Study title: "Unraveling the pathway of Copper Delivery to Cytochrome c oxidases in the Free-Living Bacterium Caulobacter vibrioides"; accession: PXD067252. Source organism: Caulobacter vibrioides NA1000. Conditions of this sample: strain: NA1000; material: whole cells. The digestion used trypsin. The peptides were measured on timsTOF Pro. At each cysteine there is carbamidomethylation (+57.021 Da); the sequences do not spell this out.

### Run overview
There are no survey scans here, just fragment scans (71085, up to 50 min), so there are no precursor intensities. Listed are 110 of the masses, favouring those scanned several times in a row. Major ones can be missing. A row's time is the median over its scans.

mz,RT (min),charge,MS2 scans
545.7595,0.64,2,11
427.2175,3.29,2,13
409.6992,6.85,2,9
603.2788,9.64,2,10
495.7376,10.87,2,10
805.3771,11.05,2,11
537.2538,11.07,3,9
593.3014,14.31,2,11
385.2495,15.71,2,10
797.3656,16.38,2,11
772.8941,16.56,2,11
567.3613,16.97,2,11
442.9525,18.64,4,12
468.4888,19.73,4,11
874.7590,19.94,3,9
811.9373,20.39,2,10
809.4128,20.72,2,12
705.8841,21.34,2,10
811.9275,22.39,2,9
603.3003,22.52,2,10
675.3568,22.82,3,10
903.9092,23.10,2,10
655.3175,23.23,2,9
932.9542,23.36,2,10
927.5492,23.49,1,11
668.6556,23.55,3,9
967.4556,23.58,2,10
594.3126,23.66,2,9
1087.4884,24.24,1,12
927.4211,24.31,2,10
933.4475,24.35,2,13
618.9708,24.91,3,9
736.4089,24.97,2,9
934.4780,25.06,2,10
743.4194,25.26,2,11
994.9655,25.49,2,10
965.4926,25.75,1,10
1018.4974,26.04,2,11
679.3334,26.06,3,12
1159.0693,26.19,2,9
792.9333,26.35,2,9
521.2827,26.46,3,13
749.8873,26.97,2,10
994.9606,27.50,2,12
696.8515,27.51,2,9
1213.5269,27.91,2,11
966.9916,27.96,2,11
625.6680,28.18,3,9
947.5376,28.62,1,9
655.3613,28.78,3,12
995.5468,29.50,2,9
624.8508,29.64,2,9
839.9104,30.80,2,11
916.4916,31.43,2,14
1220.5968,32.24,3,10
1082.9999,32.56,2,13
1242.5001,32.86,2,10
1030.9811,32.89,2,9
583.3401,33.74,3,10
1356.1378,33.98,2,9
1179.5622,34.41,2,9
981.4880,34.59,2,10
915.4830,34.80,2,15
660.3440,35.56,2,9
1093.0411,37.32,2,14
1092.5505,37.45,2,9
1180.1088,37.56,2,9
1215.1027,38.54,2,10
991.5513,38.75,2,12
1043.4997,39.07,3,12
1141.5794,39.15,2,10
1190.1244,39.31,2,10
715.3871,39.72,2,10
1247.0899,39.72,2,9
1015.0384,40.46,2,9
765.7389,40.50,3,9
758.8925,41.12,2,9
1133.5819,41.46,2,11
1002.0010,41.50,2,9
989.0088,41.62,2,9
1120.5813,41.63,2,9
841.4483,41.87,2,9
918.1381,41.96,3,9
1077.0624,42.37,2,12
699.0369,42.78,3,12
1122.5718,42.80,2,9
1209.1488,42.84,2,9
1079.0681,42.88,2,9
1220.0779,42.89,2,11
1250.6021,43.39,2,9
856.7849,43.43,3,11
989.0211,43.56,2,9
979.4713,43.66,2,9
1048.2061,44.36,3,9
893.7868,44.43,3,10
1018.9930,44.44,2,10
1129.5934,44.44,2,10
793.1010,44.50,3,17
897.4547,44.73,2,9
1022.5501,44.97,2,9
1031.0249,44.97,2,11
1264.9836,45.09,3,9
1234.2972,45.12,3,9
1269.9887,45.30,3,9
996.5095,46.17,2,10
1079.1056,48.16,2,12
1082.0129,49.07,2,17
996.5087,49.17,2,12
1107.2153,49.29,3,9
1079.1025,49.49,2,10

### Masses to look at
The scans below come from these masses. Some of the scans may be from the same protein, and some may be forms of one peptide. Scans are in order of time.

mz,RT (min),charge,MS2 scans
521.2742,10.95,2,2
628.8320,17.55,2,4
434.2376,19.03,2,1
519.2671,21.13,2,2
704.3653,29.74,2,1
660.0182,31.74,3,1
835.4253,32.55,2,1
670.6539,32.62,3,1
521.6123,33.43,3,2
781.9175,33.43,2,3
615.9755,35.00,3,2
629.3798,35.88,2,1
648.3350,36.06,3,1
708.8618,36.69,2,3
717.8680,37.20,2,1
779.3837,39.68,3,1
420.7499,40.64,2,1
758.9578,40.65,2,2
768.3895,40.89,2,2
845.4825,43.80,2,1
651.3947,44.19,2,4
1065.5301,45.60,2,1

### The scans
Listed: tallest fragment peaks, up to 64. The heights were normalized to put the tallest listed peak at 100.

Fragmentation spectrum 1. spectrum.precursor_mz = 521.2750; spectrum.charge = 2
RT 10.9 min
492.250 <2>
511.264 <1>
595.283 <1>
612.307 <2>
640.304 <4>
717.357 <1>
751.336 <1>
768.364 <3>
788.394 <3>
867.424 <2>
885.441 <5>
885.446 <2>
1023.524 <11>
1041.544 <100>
Proposed sequence: RPAGEEQVR
Estimated confidence: 90%
Alternatives: none
Protein: ATP-dependent nuclease subunit B AddB (addB, A0A0H3CC48)
Fragment annotation: 717.36 = y_6 | 788.39 = y_7 | 885.44 = y_8 | 511.26 = b_5 | 640.30 = b_6 | 768.36 = b_7 | 867.42 = b_8 | 751.34 = b_7-NH3 | 612.31 = a_6 | 1041.54 = prec

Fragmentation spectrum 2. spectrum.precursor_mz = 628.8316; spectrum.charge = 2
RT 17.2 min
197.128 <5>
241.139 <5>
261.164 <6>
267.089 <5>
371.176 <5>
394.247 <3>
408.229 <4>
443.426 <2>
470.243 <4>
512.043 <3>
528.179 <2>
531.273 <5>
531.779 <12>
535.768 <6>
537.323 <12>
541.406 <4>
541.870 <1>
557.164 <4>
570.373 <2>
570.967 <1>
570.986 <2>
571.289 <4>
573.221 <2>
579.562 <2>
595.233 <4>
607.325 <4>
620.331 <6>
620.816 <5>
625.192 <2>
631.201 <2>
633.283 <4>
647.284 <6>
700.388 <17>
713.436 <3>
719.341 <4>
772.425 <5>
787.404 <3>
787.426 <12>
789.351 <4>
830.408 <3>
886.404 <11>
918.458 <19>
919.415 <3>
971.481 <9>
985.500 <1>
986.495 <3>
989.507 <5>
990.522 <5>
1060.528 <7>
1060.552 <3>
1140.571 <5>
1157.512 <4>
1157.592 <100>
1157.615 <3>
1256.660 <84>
Proposed sequence: VPAAMSYHKPR
Estimated confidence: 99%
Alternatives: none
Protein: Erythromycin esterase family protein (CCNA_00910, A0A0H3C6M4)
Fragment annotation: 537.32 = y_4 | 700.39 = y_5 | 787.43 = y_6 | 918.46 = y_7 | 989.51 = y_8 | 1060.53 = y_9 | 1157.59 = y_10 | 197.13 = b_2 | 470.24 = b_5 | 985.50 = b_9 | 971.48 = y_8-H2O | 1140.57 = y_10-NH3 | 620.33 = prec-NH3++ | 1256.66 = prec | 371.18 = internal PAAM

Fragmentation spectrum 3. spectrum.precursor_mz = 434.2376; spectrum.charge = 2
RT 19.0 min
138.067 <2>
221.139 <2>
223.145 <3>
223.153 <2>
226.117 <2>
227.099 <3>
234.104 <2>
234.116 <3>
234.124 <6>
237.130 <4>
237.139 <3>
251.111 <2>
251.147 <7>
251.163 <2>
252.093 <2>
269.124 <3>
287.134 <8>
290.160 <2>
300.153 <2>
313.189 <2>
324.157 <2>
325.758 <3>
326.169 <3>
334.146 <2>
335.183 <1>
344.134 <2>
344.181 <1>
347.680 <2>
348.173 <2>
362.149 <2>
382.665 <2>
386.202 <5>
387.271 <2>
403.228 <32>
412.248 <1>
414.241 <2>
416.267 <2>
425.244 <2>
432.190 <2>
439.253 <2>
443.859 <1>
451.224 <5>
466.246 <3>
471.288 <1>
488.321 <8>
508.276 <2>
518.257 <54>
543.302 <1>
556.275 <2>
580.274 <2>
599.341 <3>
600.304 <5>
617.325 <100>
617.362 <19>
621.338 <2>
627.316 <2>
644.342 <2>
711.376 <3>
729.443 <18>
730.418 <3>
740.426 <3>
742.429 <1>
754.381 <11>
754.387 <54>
Proposed sequence: IHVDVER
Estimated confidence: 95%
Alternatives: none
Protein: Nodulation protein N (CCNA_00991, A0A0H3C8C7)
Fragment annotation: 403.23 = y_3 | 518.26 = y_4 | 617.33 = y_5 | 754.39 = y_6 | 251.15 = b_2 | 287.13 = y_2-NH3 | 386.20 = y_3-NH3 | 600.30 = y_5-NH3 | 223.15 = a_2

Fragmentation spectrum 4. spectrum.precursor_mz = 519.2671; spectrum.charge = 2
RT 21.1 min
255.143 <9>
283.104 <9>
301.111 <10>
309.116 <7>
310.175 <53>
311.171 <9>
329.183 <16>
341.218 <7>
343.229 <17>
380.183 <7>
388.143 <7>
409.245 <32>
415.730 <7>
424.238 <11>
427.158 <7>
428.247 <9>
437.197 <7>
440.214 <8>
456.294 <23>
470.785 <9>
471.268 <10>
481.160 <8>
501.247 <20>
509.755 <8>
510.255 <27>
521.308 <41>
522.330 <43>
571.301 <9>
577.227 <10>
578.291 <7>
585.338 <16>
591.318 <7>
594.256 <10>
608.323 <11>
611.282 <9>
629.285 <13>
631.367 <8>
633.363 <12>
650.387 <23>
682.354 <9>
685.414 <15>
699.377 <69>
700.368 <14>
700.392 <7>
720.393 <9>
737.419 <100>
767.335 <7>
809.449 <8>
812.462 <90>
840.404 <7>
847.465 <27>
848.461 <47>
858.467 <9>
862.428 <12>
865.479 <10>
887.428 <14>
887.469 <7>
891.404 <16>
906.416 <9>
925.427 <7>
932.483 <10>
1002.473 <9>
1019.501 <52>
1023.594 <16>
Proposed sequence: DGQSQLVYK
Estimated confidence: 99%
Alternatives: none
Protein: RNA-binding protein Hfq (hfq, B8GW92)
Fragment annotation: 310.18 = y_2 | 409.25 = y_3 | 522.33 = y_4 | 650.39 = y_5 | 737.42 = y_6 | 865.48 = y_7 | 301.11 = b_3 | 388.14 = b_4 | 629.29 = b_6 | 891.40 = b_8 | 633.36 = y_5-NH3 | 720.39 = y_6-NH3 | 847.47 = y_7-H2O | 848.46 = y_7-NH3 | 424.24 = y_7-H2O++ | 283.10 = b_3-H2O | 611.28 = b_6-H2O | 510.26 = prec-H2O++ | 311.17 = internal SQL-H2O | 329.18 = internal SQL | 341.22 = internal QLV | 428.25 = internal SQLV

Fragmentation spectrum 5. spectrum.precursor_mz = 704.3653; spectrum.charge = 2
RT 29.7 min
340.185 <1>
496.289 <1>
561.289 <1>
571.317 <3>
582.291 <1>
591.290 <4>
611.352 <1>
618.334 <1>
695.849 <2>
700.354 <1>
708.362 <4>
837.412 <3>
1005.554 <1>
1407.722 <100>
Proposed sequence: PLERPDEPVEAR
Estimated confidence: 90%
Alternatives: none
Protein: ATP-dependent nuclease subunit B AddB (addB, A0A0H3CC48)
Fragment annotation: 571.32 = y_5 | 700.35 = y_6 | 340.19 = b_3 | 496.29 = b_4 | 708.36 = b_6 | 837.41 = b_7 | 695.85 = prec-NH3++ | 1407.72 = prec

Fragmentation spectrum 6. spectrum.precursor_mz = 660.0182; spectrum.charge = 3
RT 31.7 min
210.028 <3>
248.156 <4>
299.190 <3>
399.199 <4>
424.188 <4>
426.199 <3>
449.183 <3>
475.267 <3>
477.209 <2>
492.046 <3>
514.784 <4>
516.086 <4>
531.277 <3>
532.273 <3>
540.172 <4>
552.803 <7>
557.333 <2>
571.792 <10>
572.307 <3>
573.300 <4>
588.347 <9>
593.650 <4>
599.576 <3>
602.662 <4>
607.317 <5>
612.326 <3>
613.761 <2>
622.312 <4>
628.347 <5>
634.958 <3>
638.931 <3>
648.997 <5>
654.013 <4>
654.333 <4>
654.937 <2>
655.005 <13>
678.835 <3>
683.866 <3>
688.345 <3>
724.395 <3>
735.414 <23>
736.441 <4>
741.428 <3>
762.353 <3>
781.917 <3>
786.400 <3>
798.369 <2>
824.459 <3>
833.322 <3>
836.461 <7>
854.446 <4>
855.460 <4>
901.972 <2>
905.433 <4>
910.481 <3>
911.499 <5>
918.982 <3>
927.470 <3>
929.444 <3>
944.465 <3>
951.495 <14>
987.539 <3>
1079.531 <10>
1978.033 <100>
Proposed sequence: SAEKKQNLQDTFLNSVR
Estimated confidence: 99%
Alternatives: none
Protein: RNA-binding protein Hfq (hfq, B8GW92)
Fragment annotation: 475.27 = y_4 | 588.35 = y_5 | 735.41 = y_6 | 836.46 = y_7 | 951.50 = y_8 | 1079.53 = y_9 | 781.92 = y_13++ | 910.48 = y_15++ | 786.40 = b_7 | 571.79 = b_10++ | 622.31 = b_11++ | 531.28 = y_9-H2O++ | 901.97 = y_15-NH3++ | 654.01 = prec-H2O+++ | 654.33 = prec-NH3+++ | 1978.03 = prec

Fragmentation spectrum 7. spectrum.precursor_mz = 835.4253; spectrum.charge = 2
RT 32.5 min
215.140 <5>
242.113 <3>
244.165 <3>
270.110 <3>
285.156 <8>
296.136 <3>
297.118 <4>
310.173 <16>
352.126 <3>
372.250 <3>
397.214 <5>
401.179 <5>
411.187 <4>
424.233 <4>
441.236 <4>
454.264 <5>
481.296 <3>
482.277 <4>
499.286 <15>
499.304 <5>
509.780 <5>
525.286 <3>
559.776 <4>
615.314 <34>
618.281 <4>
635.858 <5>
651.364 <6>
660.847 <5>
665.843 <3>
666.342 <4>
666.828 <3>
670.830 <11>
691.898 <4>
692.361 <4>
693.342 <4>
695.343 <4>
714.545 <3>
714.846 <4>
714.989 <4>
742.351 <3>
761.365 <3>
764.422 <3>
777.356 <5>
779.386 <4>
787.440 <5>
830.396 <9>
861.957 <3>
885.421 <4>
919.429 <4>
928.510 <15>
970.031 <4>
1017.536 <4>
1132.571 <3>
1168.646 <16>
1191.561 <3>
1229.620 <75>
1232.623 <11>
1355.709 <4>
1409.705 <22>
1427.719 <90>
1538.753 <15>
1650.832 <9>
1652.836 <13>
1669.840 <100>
Proposed sequence: IEPTPDGTAHILDYK
Estimated confidence: 99%
Alternatives: none
Protein: ATP-dependent nuclease subunit B AddB (addB, A0A0H3CC48)
Fragment annotation: 310.17 = y_2 | 651.36 = y_5 | 1017.54 = y_9 | 1229.62 = y_11 | 615.31 = y_11++ | 665.84 = y_12++ | 1427.72 = y_13 | 441.24 = b_4 | 1132.57 = b_11 | 1409.71 = y_13-H2O | 1538.75 = y_14-H2O | 215.14 = a_2 | 1669.84 = prec | 270.11 = internal PDG | 411.19 = internal PTPD | 666.34 = y_12++ 13C

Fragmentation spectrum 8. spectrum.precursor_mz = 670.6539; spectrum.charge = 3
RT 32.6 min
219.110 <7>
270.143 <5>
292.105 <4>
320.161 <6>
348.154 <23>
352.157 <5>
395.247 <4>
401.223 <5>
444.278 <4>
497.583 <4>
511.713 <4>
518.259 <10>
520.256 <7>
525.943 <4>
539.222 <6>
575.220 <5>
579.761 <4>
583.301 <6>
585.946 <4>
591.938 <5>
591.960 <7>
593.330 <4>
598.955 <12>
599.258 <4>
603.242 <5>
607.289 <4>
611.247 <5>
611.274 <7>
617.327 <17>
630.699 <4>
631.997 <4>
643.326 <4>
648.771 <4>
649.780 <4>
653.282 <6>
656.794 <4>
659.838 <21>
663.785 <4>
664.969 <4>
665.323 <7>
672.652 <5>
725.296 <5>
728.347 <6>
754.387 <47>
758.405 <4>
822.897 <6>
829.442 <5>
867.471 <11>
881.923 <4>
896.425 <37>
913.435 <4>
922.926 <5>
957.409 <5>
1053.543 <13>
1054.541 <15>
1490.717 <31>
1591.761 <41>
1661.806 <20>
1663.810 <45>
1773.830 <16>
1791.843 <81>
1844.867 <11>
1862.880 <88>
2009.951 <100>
Relative to scan 3, this peptide measures about 1142.48 Da heavier. Shared peaks include scan 3's y_4, y_5 and y_6.
Proposed sequence: FAEATGDHQWIHVDVER
Estimated confidence: 99%
Alternatives: none
Protein: Nodulation protein N (CCNA_00991, A0A0H3C8C7)
Fragment annotation: 518.26 = y_4 | 617.33 = y_5 | 754.39 = y_6 | 867.47 = y_7 | 1053.54 = y_8 | 659.84 = y_10++ | 1490.72 = y_12 | 1591.76 = y_13 | 1791.84 = y_15 | 896.43 = y_15++ | 1862.88 = y_16 | 219.11 = b_2 | 348.15 = b_3 | 957.41 = b_9 | 822.90 = y_14-H2O++ | 1773.83 = y_15-H2O | 1844.87 = y_16-H2O | 320.16 = a_3 | 2009.95 = prec | 1054.54 = y_8 13C

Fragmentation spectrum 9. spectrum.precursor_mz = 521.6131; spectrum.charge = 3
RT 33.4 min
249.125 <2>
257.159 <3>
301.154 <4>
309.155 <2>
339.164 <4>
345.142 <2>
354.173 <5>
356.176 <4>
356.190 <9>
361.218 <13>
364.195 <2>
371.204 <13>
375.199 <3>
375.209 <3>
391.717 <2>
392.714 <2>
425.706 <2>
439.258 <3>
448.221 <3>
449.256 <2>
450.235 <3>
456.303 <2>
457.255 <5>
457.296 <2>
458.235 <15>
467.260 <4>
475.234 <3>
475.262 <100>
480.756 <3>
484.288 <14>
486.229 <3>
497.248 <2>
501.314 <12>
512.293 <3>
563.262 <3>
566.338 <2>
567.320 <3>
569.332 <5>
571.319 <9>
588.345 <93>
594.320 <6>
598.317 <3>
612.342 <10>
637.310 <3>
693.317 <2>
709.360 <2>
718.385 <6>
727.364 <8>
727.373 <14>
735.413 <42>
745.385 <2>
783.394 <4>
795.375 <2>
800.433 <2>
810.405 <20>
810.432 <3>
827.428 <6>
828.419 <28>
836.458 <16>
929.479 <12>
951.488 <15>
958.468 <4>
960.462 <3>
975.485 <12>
Relative to scan 6, the neutral mass is about 415.22 Da lighter. The peaks in common include that scan's y_4, y_5, y_6, y_7 and y_8.
Proposed sequence: KQNLQDTFLNSVR
Estimated confidence: 99%
Alternatives: none
Protein: RNA-binding protein Hfq (hfq, B8GW92)
Fragment annotation: 361.22 = y_3 | 475.26 = y_4 | 588.35 = y_5 | 735.41 = y_6 | 836.46 = y_7 | 951.49 = y_8 | 257.16 = b_2 | 371.20 = b_3 | 484.29 = b_4 | 612.34 = b_5 | 727.37 = b_6 | 364.20 = b_6++ | 828.42 = b_7 | 975.49 = b_8 | 457.26 = y_4-H2O | 458.24 = y_4-NH3 | 571.32 = y_5-NH3 | 718.39 = y_6-NH3 | 354.17 = b_3-NH3 | 467.26 = b_4-NH3 | 709.36 = b_6-H2O | 810.41 = b_7-H2O | 958.47 = b_8-NH3 | 249.13 = internal TF | 345.14 = internal QDT | 356.19 = internal QNL | 375.20 = internal FLN

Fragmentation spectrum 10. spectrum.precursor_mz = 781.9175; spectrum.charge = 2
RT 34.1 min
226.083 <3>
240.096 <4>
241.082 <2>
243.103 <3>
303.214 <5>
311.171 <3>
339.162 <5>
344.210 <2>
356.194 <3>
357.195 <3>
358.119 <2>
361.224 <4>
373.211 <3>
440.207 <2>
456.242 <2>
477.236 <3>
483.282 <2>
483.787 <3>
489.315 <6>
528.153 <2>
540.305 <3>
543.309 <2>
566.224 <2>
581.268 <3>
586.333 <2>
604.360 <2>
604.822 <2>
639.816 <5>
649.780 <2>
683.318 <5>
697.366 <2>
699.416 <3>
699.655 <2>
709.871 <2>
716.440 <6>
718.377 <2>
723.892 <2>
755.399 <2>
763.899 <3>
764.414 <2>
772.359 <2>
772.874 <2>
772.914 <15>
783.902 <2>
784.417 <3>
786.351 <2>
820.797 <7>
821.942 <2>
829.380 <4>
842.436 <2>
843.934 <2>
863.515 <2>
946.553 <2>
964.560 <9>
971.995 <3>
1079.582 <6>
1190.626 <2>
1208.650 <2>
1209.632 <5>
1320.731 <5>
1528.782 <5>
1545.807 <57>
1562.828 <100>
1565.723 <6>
Proposed sequence: QNLQDTFLNSVRK
Estimated confidence: 99%
Alternatives: none
Protein: RNA-binding protein Hfq (hfq, B8GW92)
Fragment annotation: 303.21 = y_2 | 489.32 = y_4 | 716.44 = y_6 | 863.52 = y_7 | 964.56 = y_8 | 1079.58 = y_9 | 1320.73 = y_11 | 356.19 = b_3 | 586.33 = y_5-NH3 | 699.42 = y_6-NH3 | 946.55 = y_8-H2O | 1190.63 = y_10-NH3 | 226.08 = b_2-NH3 | 581.27 = b_5-H2O | 829.38 = b_7-H2O | 772.91 = prec-H2O++ | 1562.83 = prec | 477.24 = internal DTFL

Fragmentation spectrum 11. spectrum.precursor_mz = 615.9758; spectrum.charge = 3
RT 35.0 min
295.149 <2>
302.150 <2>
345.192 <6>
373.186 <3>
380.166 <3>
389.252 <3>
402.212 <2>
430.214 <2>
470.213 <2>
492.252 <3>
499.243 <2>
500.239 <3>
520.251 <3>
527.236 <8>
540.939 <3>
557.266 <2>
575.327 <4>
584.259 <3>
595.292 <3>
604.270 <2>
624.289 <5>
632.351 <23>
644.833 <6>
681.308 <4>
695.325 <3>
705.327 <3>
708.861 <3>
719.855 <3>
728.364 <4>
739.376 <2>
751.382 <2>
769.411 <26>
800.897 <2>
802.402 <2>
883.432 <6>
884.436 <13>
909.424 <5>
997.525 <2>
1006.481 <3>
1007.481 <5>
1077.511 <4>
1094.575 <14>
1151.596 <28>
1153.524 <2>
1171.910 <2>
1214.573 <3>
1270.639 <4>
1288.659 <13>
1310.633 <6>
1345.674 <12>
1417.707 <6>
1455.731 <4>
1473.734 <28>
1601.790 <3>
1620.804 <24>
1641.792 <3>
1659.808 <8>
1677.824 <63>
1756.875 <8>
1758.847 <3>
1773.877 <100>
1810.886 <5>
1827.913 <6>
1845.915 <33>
Proposed sequence: APGFGAGHGPLDHGWTLR
Estimated confidence: 99%
Alternatives: none
Protein: hydroxymethylpyrimidine kinase (CCNA_03331, A0A0H3CC24)
Fragment annotation: 389.25 = y_3 | 575.33 = y_4 | 632.35 = y_5 | 769.41 = y_6 | 884.44 = y_7 | 997.53 = y_8 | 1094.58 = y_9 | 1151.60 = y_10 | 1288.66 = y_11 | 644.83 = y_11++ | 1345.67 = y_12 | 708.86 = y_13++ | 1473.73 = y_14 | 1620.80 = y_15 | 540.94 = y_15+++ | 1677.82 = y_16 | 373.19 = b_4 | 695.33 = b_8 | 1077.51 = b_12 | 1214.57 = b_13 | 1270.64 = y_11-H2O | 1455.73 = y_14-H2O | 728.36 = y_14-H2O++ | 1659.81 = y_16-H2O | 1756.88 = y_17-H2O | 345.19 = a_4 | 1845.92 = prec | 302.15 = internal PGF | 520.25 = internal PLDHG

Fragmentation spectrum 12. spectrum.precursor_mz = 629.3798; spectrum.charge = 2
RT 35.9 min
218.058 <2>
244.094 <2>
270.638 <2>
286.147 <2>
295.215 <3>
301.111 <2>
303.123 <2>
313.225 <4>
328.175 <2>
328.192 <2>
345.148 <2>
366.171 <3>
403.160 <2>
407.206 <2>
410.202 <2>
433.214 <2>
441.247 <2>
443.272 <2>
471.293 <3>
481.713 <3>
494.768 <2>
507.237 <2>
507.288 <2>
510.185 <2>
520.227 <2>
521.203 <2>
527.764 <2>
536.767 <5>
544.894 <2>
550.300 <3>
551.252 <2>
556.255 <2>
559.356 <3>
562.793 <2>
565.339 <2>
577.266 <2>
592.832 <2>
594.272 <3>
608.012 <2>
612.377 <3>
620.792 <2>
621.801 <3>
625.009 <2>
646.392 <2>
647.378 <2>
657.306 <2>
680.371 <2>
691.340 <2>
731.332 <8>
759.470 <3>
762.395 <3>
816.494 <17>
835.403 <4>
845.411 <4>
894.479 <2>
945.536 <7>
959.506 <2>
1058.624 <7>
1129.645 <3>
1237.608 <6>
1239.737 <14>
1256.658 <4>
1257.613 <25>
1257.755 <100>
Proposed sequence: KALEGLSSLIAR
Estimated confidence: 99%
Alternatives: none
Protein: ATP-dependent nuclease subunit B AddB (addB, A0A0H3CC48)
Fragment annotation: 559.36 = y_5 | 646.39 = y_6 | 759.47 = y_7 | 816.49 = y_8 | 945.54 = y_9 | 1058.62 = y_10 | 1129.65 = y_11 | 565.34 = y_11++ | 313.23 = b_3 | 612.38 = b_6 | 295.22 = b_3-H2O | 1257.76 = prec

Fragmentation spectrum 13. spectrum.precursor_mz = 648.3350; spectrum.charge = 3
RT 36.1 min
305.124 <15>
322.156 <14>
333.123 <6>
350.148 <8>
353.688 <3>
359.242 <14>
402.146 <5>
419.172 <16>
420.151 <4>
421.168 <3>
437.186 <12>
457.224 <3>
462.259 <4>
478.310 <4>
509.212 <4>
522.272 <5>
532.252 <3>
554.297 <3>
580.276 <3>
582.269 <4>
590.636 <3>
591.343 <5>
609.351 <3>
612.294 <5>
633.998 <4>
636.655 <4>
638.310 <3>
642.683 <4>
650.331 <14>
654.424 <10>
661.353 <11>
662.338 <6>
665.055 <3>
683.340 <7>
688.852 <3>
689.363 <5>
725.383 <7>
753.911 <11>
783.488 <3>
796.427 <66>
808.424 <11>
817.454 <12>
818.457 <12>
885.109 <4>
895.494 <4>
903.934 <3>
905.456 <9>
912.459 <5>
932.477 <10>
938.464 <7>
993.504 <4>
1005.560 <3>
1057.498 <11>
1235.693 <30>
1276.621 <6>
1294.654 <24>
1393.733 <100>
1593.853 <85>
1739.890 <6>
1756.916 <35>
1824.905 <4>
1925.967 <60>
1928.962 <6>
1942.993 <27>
Proposed sequence: WYSIPAHRPFVDDLAR
Estimated confidence: 90%
Alternatives: none
Protein: ATP-dependent nuclease subunit B AddB (addB, A0A0H3CC48)
Fragment annotation: 359.24 = y_3 | 932.48 = y_8 | 1393.73 = y_12 | 753.91 = y_13++ | 1593.85 = y_14 | 1756.92 = y_15 | 350.15 = b_2 | 437.19 = b_3 | 688.85 = y_12-NH3++ | 1739.89 = y_15-NH3 | 419.17 = b_3-H2O | 532.25 = b_4-H2O | 993.50 = b_8-H2O | 322.16 = a_2 | 1942.99 = prec | 462.26 = internal PAHR

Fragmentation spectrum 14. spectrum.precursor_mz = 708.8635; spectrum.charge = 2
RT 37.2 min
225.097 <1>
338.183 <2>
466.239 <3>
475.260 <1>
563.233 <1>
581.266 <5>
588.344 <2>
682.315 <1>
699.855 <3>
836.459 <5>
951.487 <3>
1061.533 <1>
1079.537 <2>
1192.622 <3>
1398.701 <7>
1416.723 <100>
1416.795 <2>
Proposed sequence: not identified

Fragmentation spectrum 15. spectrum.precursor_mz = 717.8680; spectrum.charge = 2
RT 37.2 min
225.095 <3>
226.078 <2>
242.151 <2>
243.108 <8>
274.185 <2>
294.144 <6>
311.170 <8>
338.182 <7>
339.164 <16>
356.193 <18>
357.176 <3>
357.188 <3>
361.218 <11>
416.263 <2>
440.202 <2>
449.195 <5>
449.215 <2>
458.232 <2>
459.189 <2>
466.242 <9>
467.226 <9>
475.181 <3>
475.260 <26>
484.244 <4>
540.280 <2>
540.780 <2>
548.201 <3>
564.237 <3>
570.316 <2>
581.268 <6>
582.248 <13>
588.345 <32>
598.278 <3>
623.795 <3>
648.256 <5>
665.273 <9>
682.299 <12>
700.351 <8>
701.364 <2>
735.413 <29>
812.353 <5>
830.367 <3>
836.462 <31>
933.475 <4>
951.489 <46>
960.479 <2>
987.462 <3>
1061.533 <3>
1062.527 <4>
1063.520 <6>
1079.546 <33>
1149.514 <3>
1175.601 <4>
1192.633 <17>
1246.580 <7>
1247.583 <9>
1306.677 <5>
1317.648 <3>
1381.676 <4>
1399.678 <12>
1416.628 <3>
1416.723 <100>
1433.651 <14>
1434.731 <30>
Against scan 9, the neutral mass is about 128.10 Da lighter. Shared peaks include that scan's y_3, y_4, y_5, y_6, y_7 and y_8. Shifted by that mass: that scan's b_3 to 243.11 (b_2 here), b_4 to 356.19 (b_3 here).
Proposed sequence: QNLQDTFLNSVR
Estimated confidence: 99%
Alternatives: none
Protein: RNA-binding protein Hfq (hfq, B8GW92)
Fragment annotation: 274.19 = y_2 | 361.22 = y_3 | 475.26 = y_4 | 588.35 = y_5 | 735.41 = y_6 | 836.46 = y_7 | 951.49 = y_8 | 1079.55 = y_9 | 540.28 = y_9++ | 1192.63 = y_10 | 1306.68 = y_11 | 243.11 = b_2 | 356.19 = b_3 | 960.48 = b_8 | 458.23 = y_4-NH3 | 933.48 = y_8-H2O | 1061.53 = y_9-H2O | 1062.53 = y_9-NH3 | 1175.60 = y_10-NH3 | 225.10 = b_2-H2O | 338.18 = b_3-H2O | 339.16 = b_3-NH3 | 466.24 = b_4-H2O | 467.23 = b_4-NH3 | 581.27 = b_5-H2O | 582.25 = b_5-NH3 | 830.37 = b_7-NH3 | 1434.73 = prec | 242.15 = internal LQ | 357.18 = internal LQD | 540.78 = y_9++ 13C

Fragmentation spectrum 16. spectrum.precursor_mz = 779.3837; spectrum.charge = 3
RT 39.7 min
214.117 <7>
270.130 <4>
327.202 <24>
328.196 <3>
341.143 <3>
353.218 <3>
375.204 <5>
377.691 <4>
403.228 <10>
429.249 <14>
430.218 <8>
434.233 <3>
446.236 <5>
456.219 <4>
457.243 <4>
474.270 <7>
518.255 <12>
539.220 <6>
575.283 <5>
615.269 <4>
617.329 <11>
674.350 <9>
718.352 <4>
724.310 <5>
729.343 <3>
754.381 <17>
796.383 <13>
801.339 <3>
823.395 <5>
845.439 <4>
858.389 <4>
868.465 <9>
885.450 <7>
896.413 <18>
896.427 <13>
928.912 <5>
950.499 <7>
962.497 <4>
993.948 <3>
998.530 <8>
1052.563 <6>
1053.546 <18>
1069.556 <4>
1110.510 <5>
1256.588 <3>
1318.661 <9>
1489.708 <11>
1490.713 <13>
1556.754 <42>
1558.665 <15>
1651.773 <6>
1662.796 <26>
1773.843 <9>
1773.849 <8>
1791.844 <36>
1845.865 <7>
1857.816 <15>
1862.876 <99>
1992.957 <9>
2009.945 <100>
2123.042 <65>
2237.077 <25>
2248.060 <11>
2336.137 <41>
Compared with scan 8, this peptide measures about 326.19 Da heavier. The peaks in common include that scan's y_4, y_5, y_6, y_8, y_12, y_15, y_15++ and y_16. Moved by the same mass: scan 8's b_3 to 674.35 (b_6 here).
Proposed sequence: VNLFAEATGDHQWIHVDVER
Estimated confidence: 99%
Alternatives: none
Protein: Nodulation protein N (CCNA_00991, A0A0H3C8C7)
Fragment annotation: 403.23 = y_3 | 518.26 = y_4 | 617.33 = y_5 | 754.38 = y_6 | 377.69 = y_6++ | 434.23 = y_7++ | 1053.55 = y_8 | 1318.66 = y_10 | 1490.71 = y_12 | 796.38 = y_13++ | 1662.80 = y_14 | 1791.84 = y_15 | 896.43 = y_15++ | 1862.88 = y_16 | 2009.95 = y_17 | 2123.04 = y_18 | 2237.08 = y_19 | 214.12 = b_2 | 327.20 = b_3 | 474.27 = b_4 | 674.35 = b_6 | 823.40 = y_14-NH3++ | 1773.84 = y_15-H2O | 1845.87 = y_16-NH3 | 457.24 = b_4-NH3 | 885.45 = b_9-H2O | 2336.14 = prec | 375.20 = internal NLF | 446.24 = internal NLFA

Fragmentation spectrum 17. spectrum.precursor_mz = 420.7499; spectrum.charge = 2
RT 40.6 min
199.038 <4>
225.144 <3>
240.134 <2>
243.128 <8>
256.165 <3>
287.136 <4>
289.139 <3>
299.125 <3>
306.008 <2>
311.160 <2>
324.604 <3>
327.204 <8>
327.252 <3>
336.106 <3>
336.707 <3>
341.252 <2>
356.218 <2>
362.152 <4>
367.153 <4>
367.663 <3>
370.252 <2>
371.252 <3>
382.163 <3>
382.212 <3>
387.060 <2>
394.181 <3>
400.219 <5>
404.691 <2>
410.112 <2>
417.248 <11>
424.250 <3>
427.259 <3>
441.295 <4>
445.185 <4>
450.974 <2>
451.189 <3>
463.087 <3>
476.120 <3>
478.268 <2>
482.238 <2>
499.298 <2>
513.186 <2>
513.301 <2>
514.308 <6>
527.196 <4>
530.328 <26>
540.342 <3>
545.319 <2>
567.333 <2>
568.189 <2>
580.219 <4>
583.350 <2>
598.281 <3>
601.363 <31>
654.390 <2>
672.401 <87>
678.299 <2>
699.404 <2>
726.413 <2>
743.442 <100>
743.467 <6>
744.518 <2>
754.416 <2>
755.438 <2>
Proposed sequence: PAAALLER
Estimated confidence: 99%
Alternatives: none
Protein: ATP-dependent nuclease subunit B AddB (addB, A0A0H3CC48)
Fragment annotation: 417.25 = y_3 | 530.33 = y_4 | 601.36 = y_5 | 672.40 = y_6 | 336.71 = y_6++ | 743.44 = y_7 | 240.13 = b_3 | 424.25 = b_5 | 287.14 = y_2-NH3 | 400.22 = y_3-NH3 | 513.30 = y_4-NH3 | 583.35 = y_5-H2O | 654.39 = y_6-H2O | 726.41 = y_7-NH3 | 256.17 = internal AAL | 327.20 = internal AAAL | 356.22 = internal LLE

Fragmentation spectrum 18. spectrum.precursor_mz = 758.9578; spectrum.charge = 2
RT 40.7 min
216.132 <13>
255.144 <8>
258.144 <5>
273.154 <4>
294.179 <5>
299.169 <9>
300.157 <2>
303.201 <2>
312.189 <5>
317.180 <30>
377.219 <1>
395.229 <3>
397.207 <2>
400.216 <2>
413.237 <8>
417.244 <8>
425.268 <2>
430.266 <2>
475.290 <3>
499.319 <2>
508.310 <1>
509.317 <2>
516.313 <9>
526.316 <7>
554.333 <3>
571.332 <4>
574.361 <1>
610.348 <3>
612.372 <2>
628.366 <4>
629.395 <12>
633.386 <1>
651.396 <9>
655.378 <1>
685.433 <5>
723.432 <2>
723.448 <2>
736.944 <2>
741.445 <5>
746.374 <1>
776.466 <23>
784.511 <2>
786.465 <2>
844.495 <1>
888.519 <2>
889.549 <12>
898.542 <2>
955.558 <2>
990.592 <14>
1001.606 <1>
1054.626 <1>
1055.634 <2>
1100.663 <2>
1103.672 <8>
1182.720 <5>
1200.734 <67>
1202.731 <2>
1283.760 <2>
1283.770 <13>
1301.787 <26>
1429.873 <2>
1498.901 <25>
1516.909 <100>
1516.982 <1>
Proposed sequence: SKTPLTIFLVNGVK
Estimated confidence: 99%
Alternatives: none
Protein: RNA-binding protein Hfq (hfq, B8GW92)
Fragment annotation: 303.20 = y_3 | 417.24 = y_4 | 516.31 = y_5 | 629.40 = y_6 | 776.47 = y_7 | 889.55 = y_8 | 990.59 = y_9 | 1103.67 = y_10 | 1200.73 = y_11 | 1301.79 = y_12 | 651.40 = y_12++ | 1429.87 = y_13 | 216.13 = b_2 | 317.18 = b_3 | 628.37 = b_6 | 741.45 = b_7 | 888.52 = b_8 | 1001.61 = b_9 | 1100.66 = b_10 | 400.22 = y_4-NH3 | 612.37 = y_6-NH3 | 1182.72 = y_11-H2O | 1283.77 = y_12-H2O | 299.17 = b_3-H2O | 300.16 = b_3-NH3 | 397.21 = b_4-NH3 | 610.35 = b_6-H2O | 723.45 = b_7-H2O | 1516.91 = prec | 294.18 = internal TPL-H2O | 312.19 = internal TPL | 413.24 = internal TPLT | 475.29 = internal LTIF

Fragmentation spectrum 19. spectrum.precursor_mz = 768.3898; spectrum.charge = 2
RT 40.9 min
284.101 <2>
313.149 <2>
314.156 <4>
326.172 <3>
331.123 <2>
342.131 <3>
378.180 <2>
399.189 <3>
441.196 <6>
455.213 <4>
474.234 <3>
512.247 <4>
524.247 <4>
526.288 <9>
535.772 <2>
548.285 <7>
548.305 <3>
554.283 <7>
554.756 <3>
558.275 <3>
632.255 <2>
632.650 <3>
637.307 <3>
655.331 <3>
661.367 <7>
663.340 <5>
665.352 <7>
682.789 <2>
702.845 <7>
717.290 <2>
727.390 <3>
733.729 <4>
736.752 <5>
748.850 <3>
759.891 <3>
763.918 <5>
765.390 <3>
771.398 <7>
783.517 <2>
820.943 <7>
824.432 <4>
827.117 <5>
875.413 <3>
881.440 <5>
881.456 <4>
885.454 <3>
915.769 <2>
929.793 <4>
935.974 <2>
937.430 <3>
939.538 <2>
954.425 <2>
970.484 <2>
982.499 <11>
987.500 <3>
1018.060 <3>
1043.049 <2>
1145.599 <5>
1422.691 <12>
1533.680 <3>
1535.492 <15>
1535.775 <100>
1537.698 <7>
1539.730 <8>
Proposed sequence: LPDEVTGYLPFER
Estimated confidence: 99%
Alternatives: none
Protein: Erythromycin esterase family protein (CCNA_00910, A0A0H3C6M4)
Fragment annotation: 548.29 = y_4 | 661.37 = y_5 | 824.43 = y_6 | 881.46 = y_7 | 982.50 = y_8 | 1422.69 = y_12 | 326.17 = b_3 | 455.21 = b_4 | 554.28 = b_5 | 655.33 = b_6 | 875.41 = b_8 | 702.85 = y_12-H2O++ | 970.48 = b_9-H2O | 526.29 = a_5 | 1535.78 = prec | 342.13 = internal PDE | 441.20 = internal PDEV

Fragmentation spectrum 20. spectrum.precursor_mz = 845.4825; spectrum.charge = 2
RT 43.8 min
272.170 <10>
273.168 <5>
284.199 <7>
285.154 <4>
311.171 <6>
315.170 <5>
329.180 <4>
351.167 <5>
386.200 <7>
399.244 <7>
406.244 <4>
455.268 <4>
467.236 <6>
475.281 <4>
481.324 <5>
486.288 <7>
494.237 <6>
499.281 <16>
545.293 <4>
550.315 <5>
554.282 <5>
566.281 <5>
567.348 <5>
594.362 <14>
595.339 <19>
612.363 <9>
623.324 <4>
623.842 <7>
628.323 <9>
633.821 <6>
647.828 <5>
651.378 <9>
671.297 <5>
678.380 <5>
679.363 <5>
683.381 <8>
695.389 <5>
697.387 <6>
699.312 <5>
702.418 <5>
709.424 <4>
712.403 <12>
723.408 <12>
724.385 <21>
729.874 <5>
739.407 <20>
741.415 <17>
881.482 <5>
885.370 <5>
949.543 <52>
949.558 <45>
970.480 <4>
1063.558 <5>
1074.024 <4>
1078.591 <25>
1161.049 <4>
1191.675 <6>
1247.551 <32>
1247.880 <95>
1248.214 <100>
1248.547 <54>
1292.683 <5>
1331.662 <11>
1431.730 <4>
Proposed sequence: GLLNTLEPLGPEALPR
Estimated confidence: 90%
Alternatives: none
Protein: ATP-dependent nuclease subunit B AddB (addB, A0A0H3CC48)
Fragment annotation: 272.17 = y_2 | 739.41 = y_7 | 949.54 = y_9 | 475.28 = y_9++ | 1078.59 = y_10 | 1191.68 = y_11 | 284.20 = b_3 | 499.28 = b_5 | 612.36 = b_6 | 741.42 = b_7 | 594.36 = b_6-H2O | 595.34 = b_6-NH3 | 723.41 = b_7-H2O | 724.39 = b_7-NH3 | 311.17 = internal LNT-H2O | 329.18 = internal LNT

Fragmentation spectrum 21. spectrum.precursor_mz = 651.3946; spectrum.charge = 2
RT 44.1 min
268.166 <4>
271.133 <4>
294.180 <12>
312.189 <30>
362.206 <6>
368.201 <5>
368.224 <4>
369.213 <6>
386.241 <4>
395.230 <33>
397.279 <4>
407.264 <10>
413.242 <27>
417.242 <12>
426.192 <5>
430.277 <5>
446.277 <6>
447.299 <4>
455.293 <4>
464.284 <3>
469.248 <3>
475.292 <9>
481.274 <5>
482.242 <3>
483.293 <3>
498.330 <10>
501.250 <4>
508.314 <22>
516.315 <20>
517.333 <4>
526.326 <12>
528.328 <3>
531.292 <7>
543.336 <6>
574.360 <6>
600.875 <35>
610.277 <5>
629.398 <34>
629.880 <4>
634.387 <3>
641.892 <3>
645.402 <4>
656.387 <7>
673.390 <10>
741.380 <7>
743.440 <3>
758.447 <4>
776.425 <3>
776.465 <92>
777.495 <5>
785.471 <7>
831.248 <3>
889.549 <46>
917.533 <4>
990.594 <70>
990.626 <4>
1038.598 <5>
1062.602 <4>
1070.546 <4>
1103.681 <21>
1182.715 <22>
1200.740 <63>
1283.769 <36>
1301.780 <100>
Compared with scan 18, this peptide measures about 215.13 Da lighter. Recurring here: scan 18's y_4, y_5, y_6, y_7, y_8, y_9, y_10 and y_11. Shifted by that mass: scan 18's b_6 to 413.24 (b_4 here), b_7 to 526.33 (b_5 here), b_8 to 673.39 (b_6 here).
Proposed sequence: TPLTIFLVNGVK
Estimated confidence: 99%
Alternatives: none
Protein: RNA-binding protein Hfq (hfq, B8GW92)
Fragment annotation: 417.24 = y_4 | 516.32 = y_5 | 629.40 = y_6 | 776.47 = y_7 | 889.55 = y_8 | 990.59 = y_9 | 1103.68 = y_10 | 1200.74 = y_11 | 600.88 = y_11++ | 312.19 = b_3 | 413.24 = b_4 | 526.33 = b_5 | 673.39 = b_6 | 543.34 = y_10-H2O++ | 1182.72 = y_11-H2O | 294.18 = b_3-H2O | 395.23 = b_4-H2O | 508.31 = b_5-H2O | 1038.60 = b_10-H2O | 498.33 = a_5 | 1301.78 = prec | 362.21 = internal TIF | 475.29 = internal LTIF

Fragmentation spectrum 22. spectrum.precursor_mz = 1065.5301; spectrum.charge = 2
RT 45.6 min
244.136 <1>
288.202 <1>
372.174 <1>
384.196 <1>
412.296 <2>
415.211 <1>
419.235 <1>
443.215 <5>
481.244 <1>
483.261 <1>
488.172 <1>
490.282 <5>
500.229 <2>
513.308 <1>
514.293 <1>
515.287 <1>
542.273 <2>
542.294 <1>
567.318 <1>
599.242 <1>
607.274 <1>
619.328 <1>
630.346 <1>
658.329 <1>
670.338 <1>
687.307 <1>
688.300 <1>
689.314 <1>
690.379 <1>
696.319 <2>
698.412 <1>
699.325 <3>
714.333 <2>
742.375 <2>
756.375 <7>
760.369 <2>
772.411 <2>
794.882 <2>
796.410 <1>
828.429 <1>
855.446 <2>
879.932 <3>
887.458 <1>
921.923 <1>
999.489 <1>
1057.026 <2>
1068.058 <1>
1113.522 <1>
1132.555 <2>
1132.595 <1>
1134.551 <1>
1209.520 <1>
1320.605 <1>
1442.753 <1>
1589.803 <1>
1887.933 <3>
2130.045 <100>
Proposed sequence: LEEAVAQAWNYVHEAMLR
Estimated confidence: 99%
Alternatives: none
Protein: hydroxymethylpyrimidine kinase (CCNA_03331, A0A0H3CC24)
Fragment annotation: 288.20 = y_2 | 490.28 = y_4 | 619.33 = y_5 | 756.38 = y_6 | 855.45 = y_7 | 1132.56 = y_9 | 794.88 = y_13++ | 879.93 = y_15++ | 1887.93 = y_16 | 372.17 = b_3 | 443.22 = b_4 | 542.27 = b_5 | 921.92 = b_16++ | 1057.03 = prec-NH3++ | 2130.05 = prec

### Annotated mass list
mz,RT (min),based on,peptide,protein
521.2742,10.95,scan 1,RPAGEEQVR,addB
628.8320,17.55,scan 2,VPAAMSYHKPR,Erythromycin esterase family protein (A0A0H3C6M4)
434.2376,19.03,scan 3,IHVDVER,Nodulation protein N (A0A0H3C8C7)
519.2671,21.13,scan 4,DGQSQLVYK,hfq
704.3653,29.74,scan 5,PLERPDEPVEAR,addB
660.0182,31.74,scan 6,SAEKKQNLQDTFLNSVR,hfq
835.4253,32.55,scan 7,IEPTPDGTAHILDYK,addB
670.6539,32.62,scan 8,FAEATGDHQWIHVDVER,Nodulation protein N (A0A0H3C8C7)
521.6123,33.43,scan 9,KQNLQDTFLNSVR,hfq
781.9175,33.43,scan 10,QNLQDTFLNSVRK,hfq
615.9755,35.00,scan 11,APGFGAGHGPLDHGWTLR,hydroxymethylpyrimidine kinase (A0A0H3CC24)
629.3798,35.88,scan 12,KALEGLSSLIAR,addB
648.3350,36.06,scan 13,WYSIPAHRPFVDDLAR,addB
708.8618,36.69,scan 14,unlabelled,-
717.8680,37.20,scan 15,QNLQDTFLNSVR,hfq
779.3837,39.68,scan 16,VNLFAEATGDHQWIHVDVER,Nodulation protein N (A0A0H3C8C7)
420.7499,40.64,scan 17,PAAALLER,addB
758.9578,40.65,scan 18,SKTPLTIFLVNGVK,hfq
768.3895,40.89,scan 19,LPDEVTGYLPFER,Erythromycin esterase family protein (A0A0H3C6M4)
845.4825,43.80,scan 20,GLLNTLEPLGPEALPR,addB
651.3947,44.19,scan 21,TPLTIFLVNGVK,hfq
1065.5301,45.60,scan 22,LEEAVAQAWNYVHEAMLR,hydroxymethylpyrimidine kinase (A0A0H3CC24)

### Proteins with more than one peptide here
- Scans 1, 5, 7, 12, 13, 17 and 20: 7 peptides of ATP-dependent nuclease subunit B AddB (addB, A0A0H3CC48). These scans cover residues 15-46, 449-456, 745-756, 857-871, 921-929 and 942-953 of its 996 residues.
- Scans 2 and 19: 2 peptides of Erythromycin esterase family protein (CCNA_00910, A0A0H3C6M4). These scans cover residues 158-170 and 363-373 of its 396 residues.
- Scans 3, 8 and 16: 3 peptides of Nodulation protein N (CCNA_00991, A0A0H3C8C7). These scans cover residues 30-49 of its 148 residues.
- Scans 4, 6, 9, 10, 15, 18 and 21: 7 peptides of RNA-binding protein Hfq (hfq, B8GW92). These scans cover residues 2-33 and 51-59 of its 82 residues.
- Scans 11 and 22: 2 peptides of hydroxymethylpyrimidine kinase (CCNA_03331, A0A0H3CC24). These scans cover residues 231-266 of its 267 residues.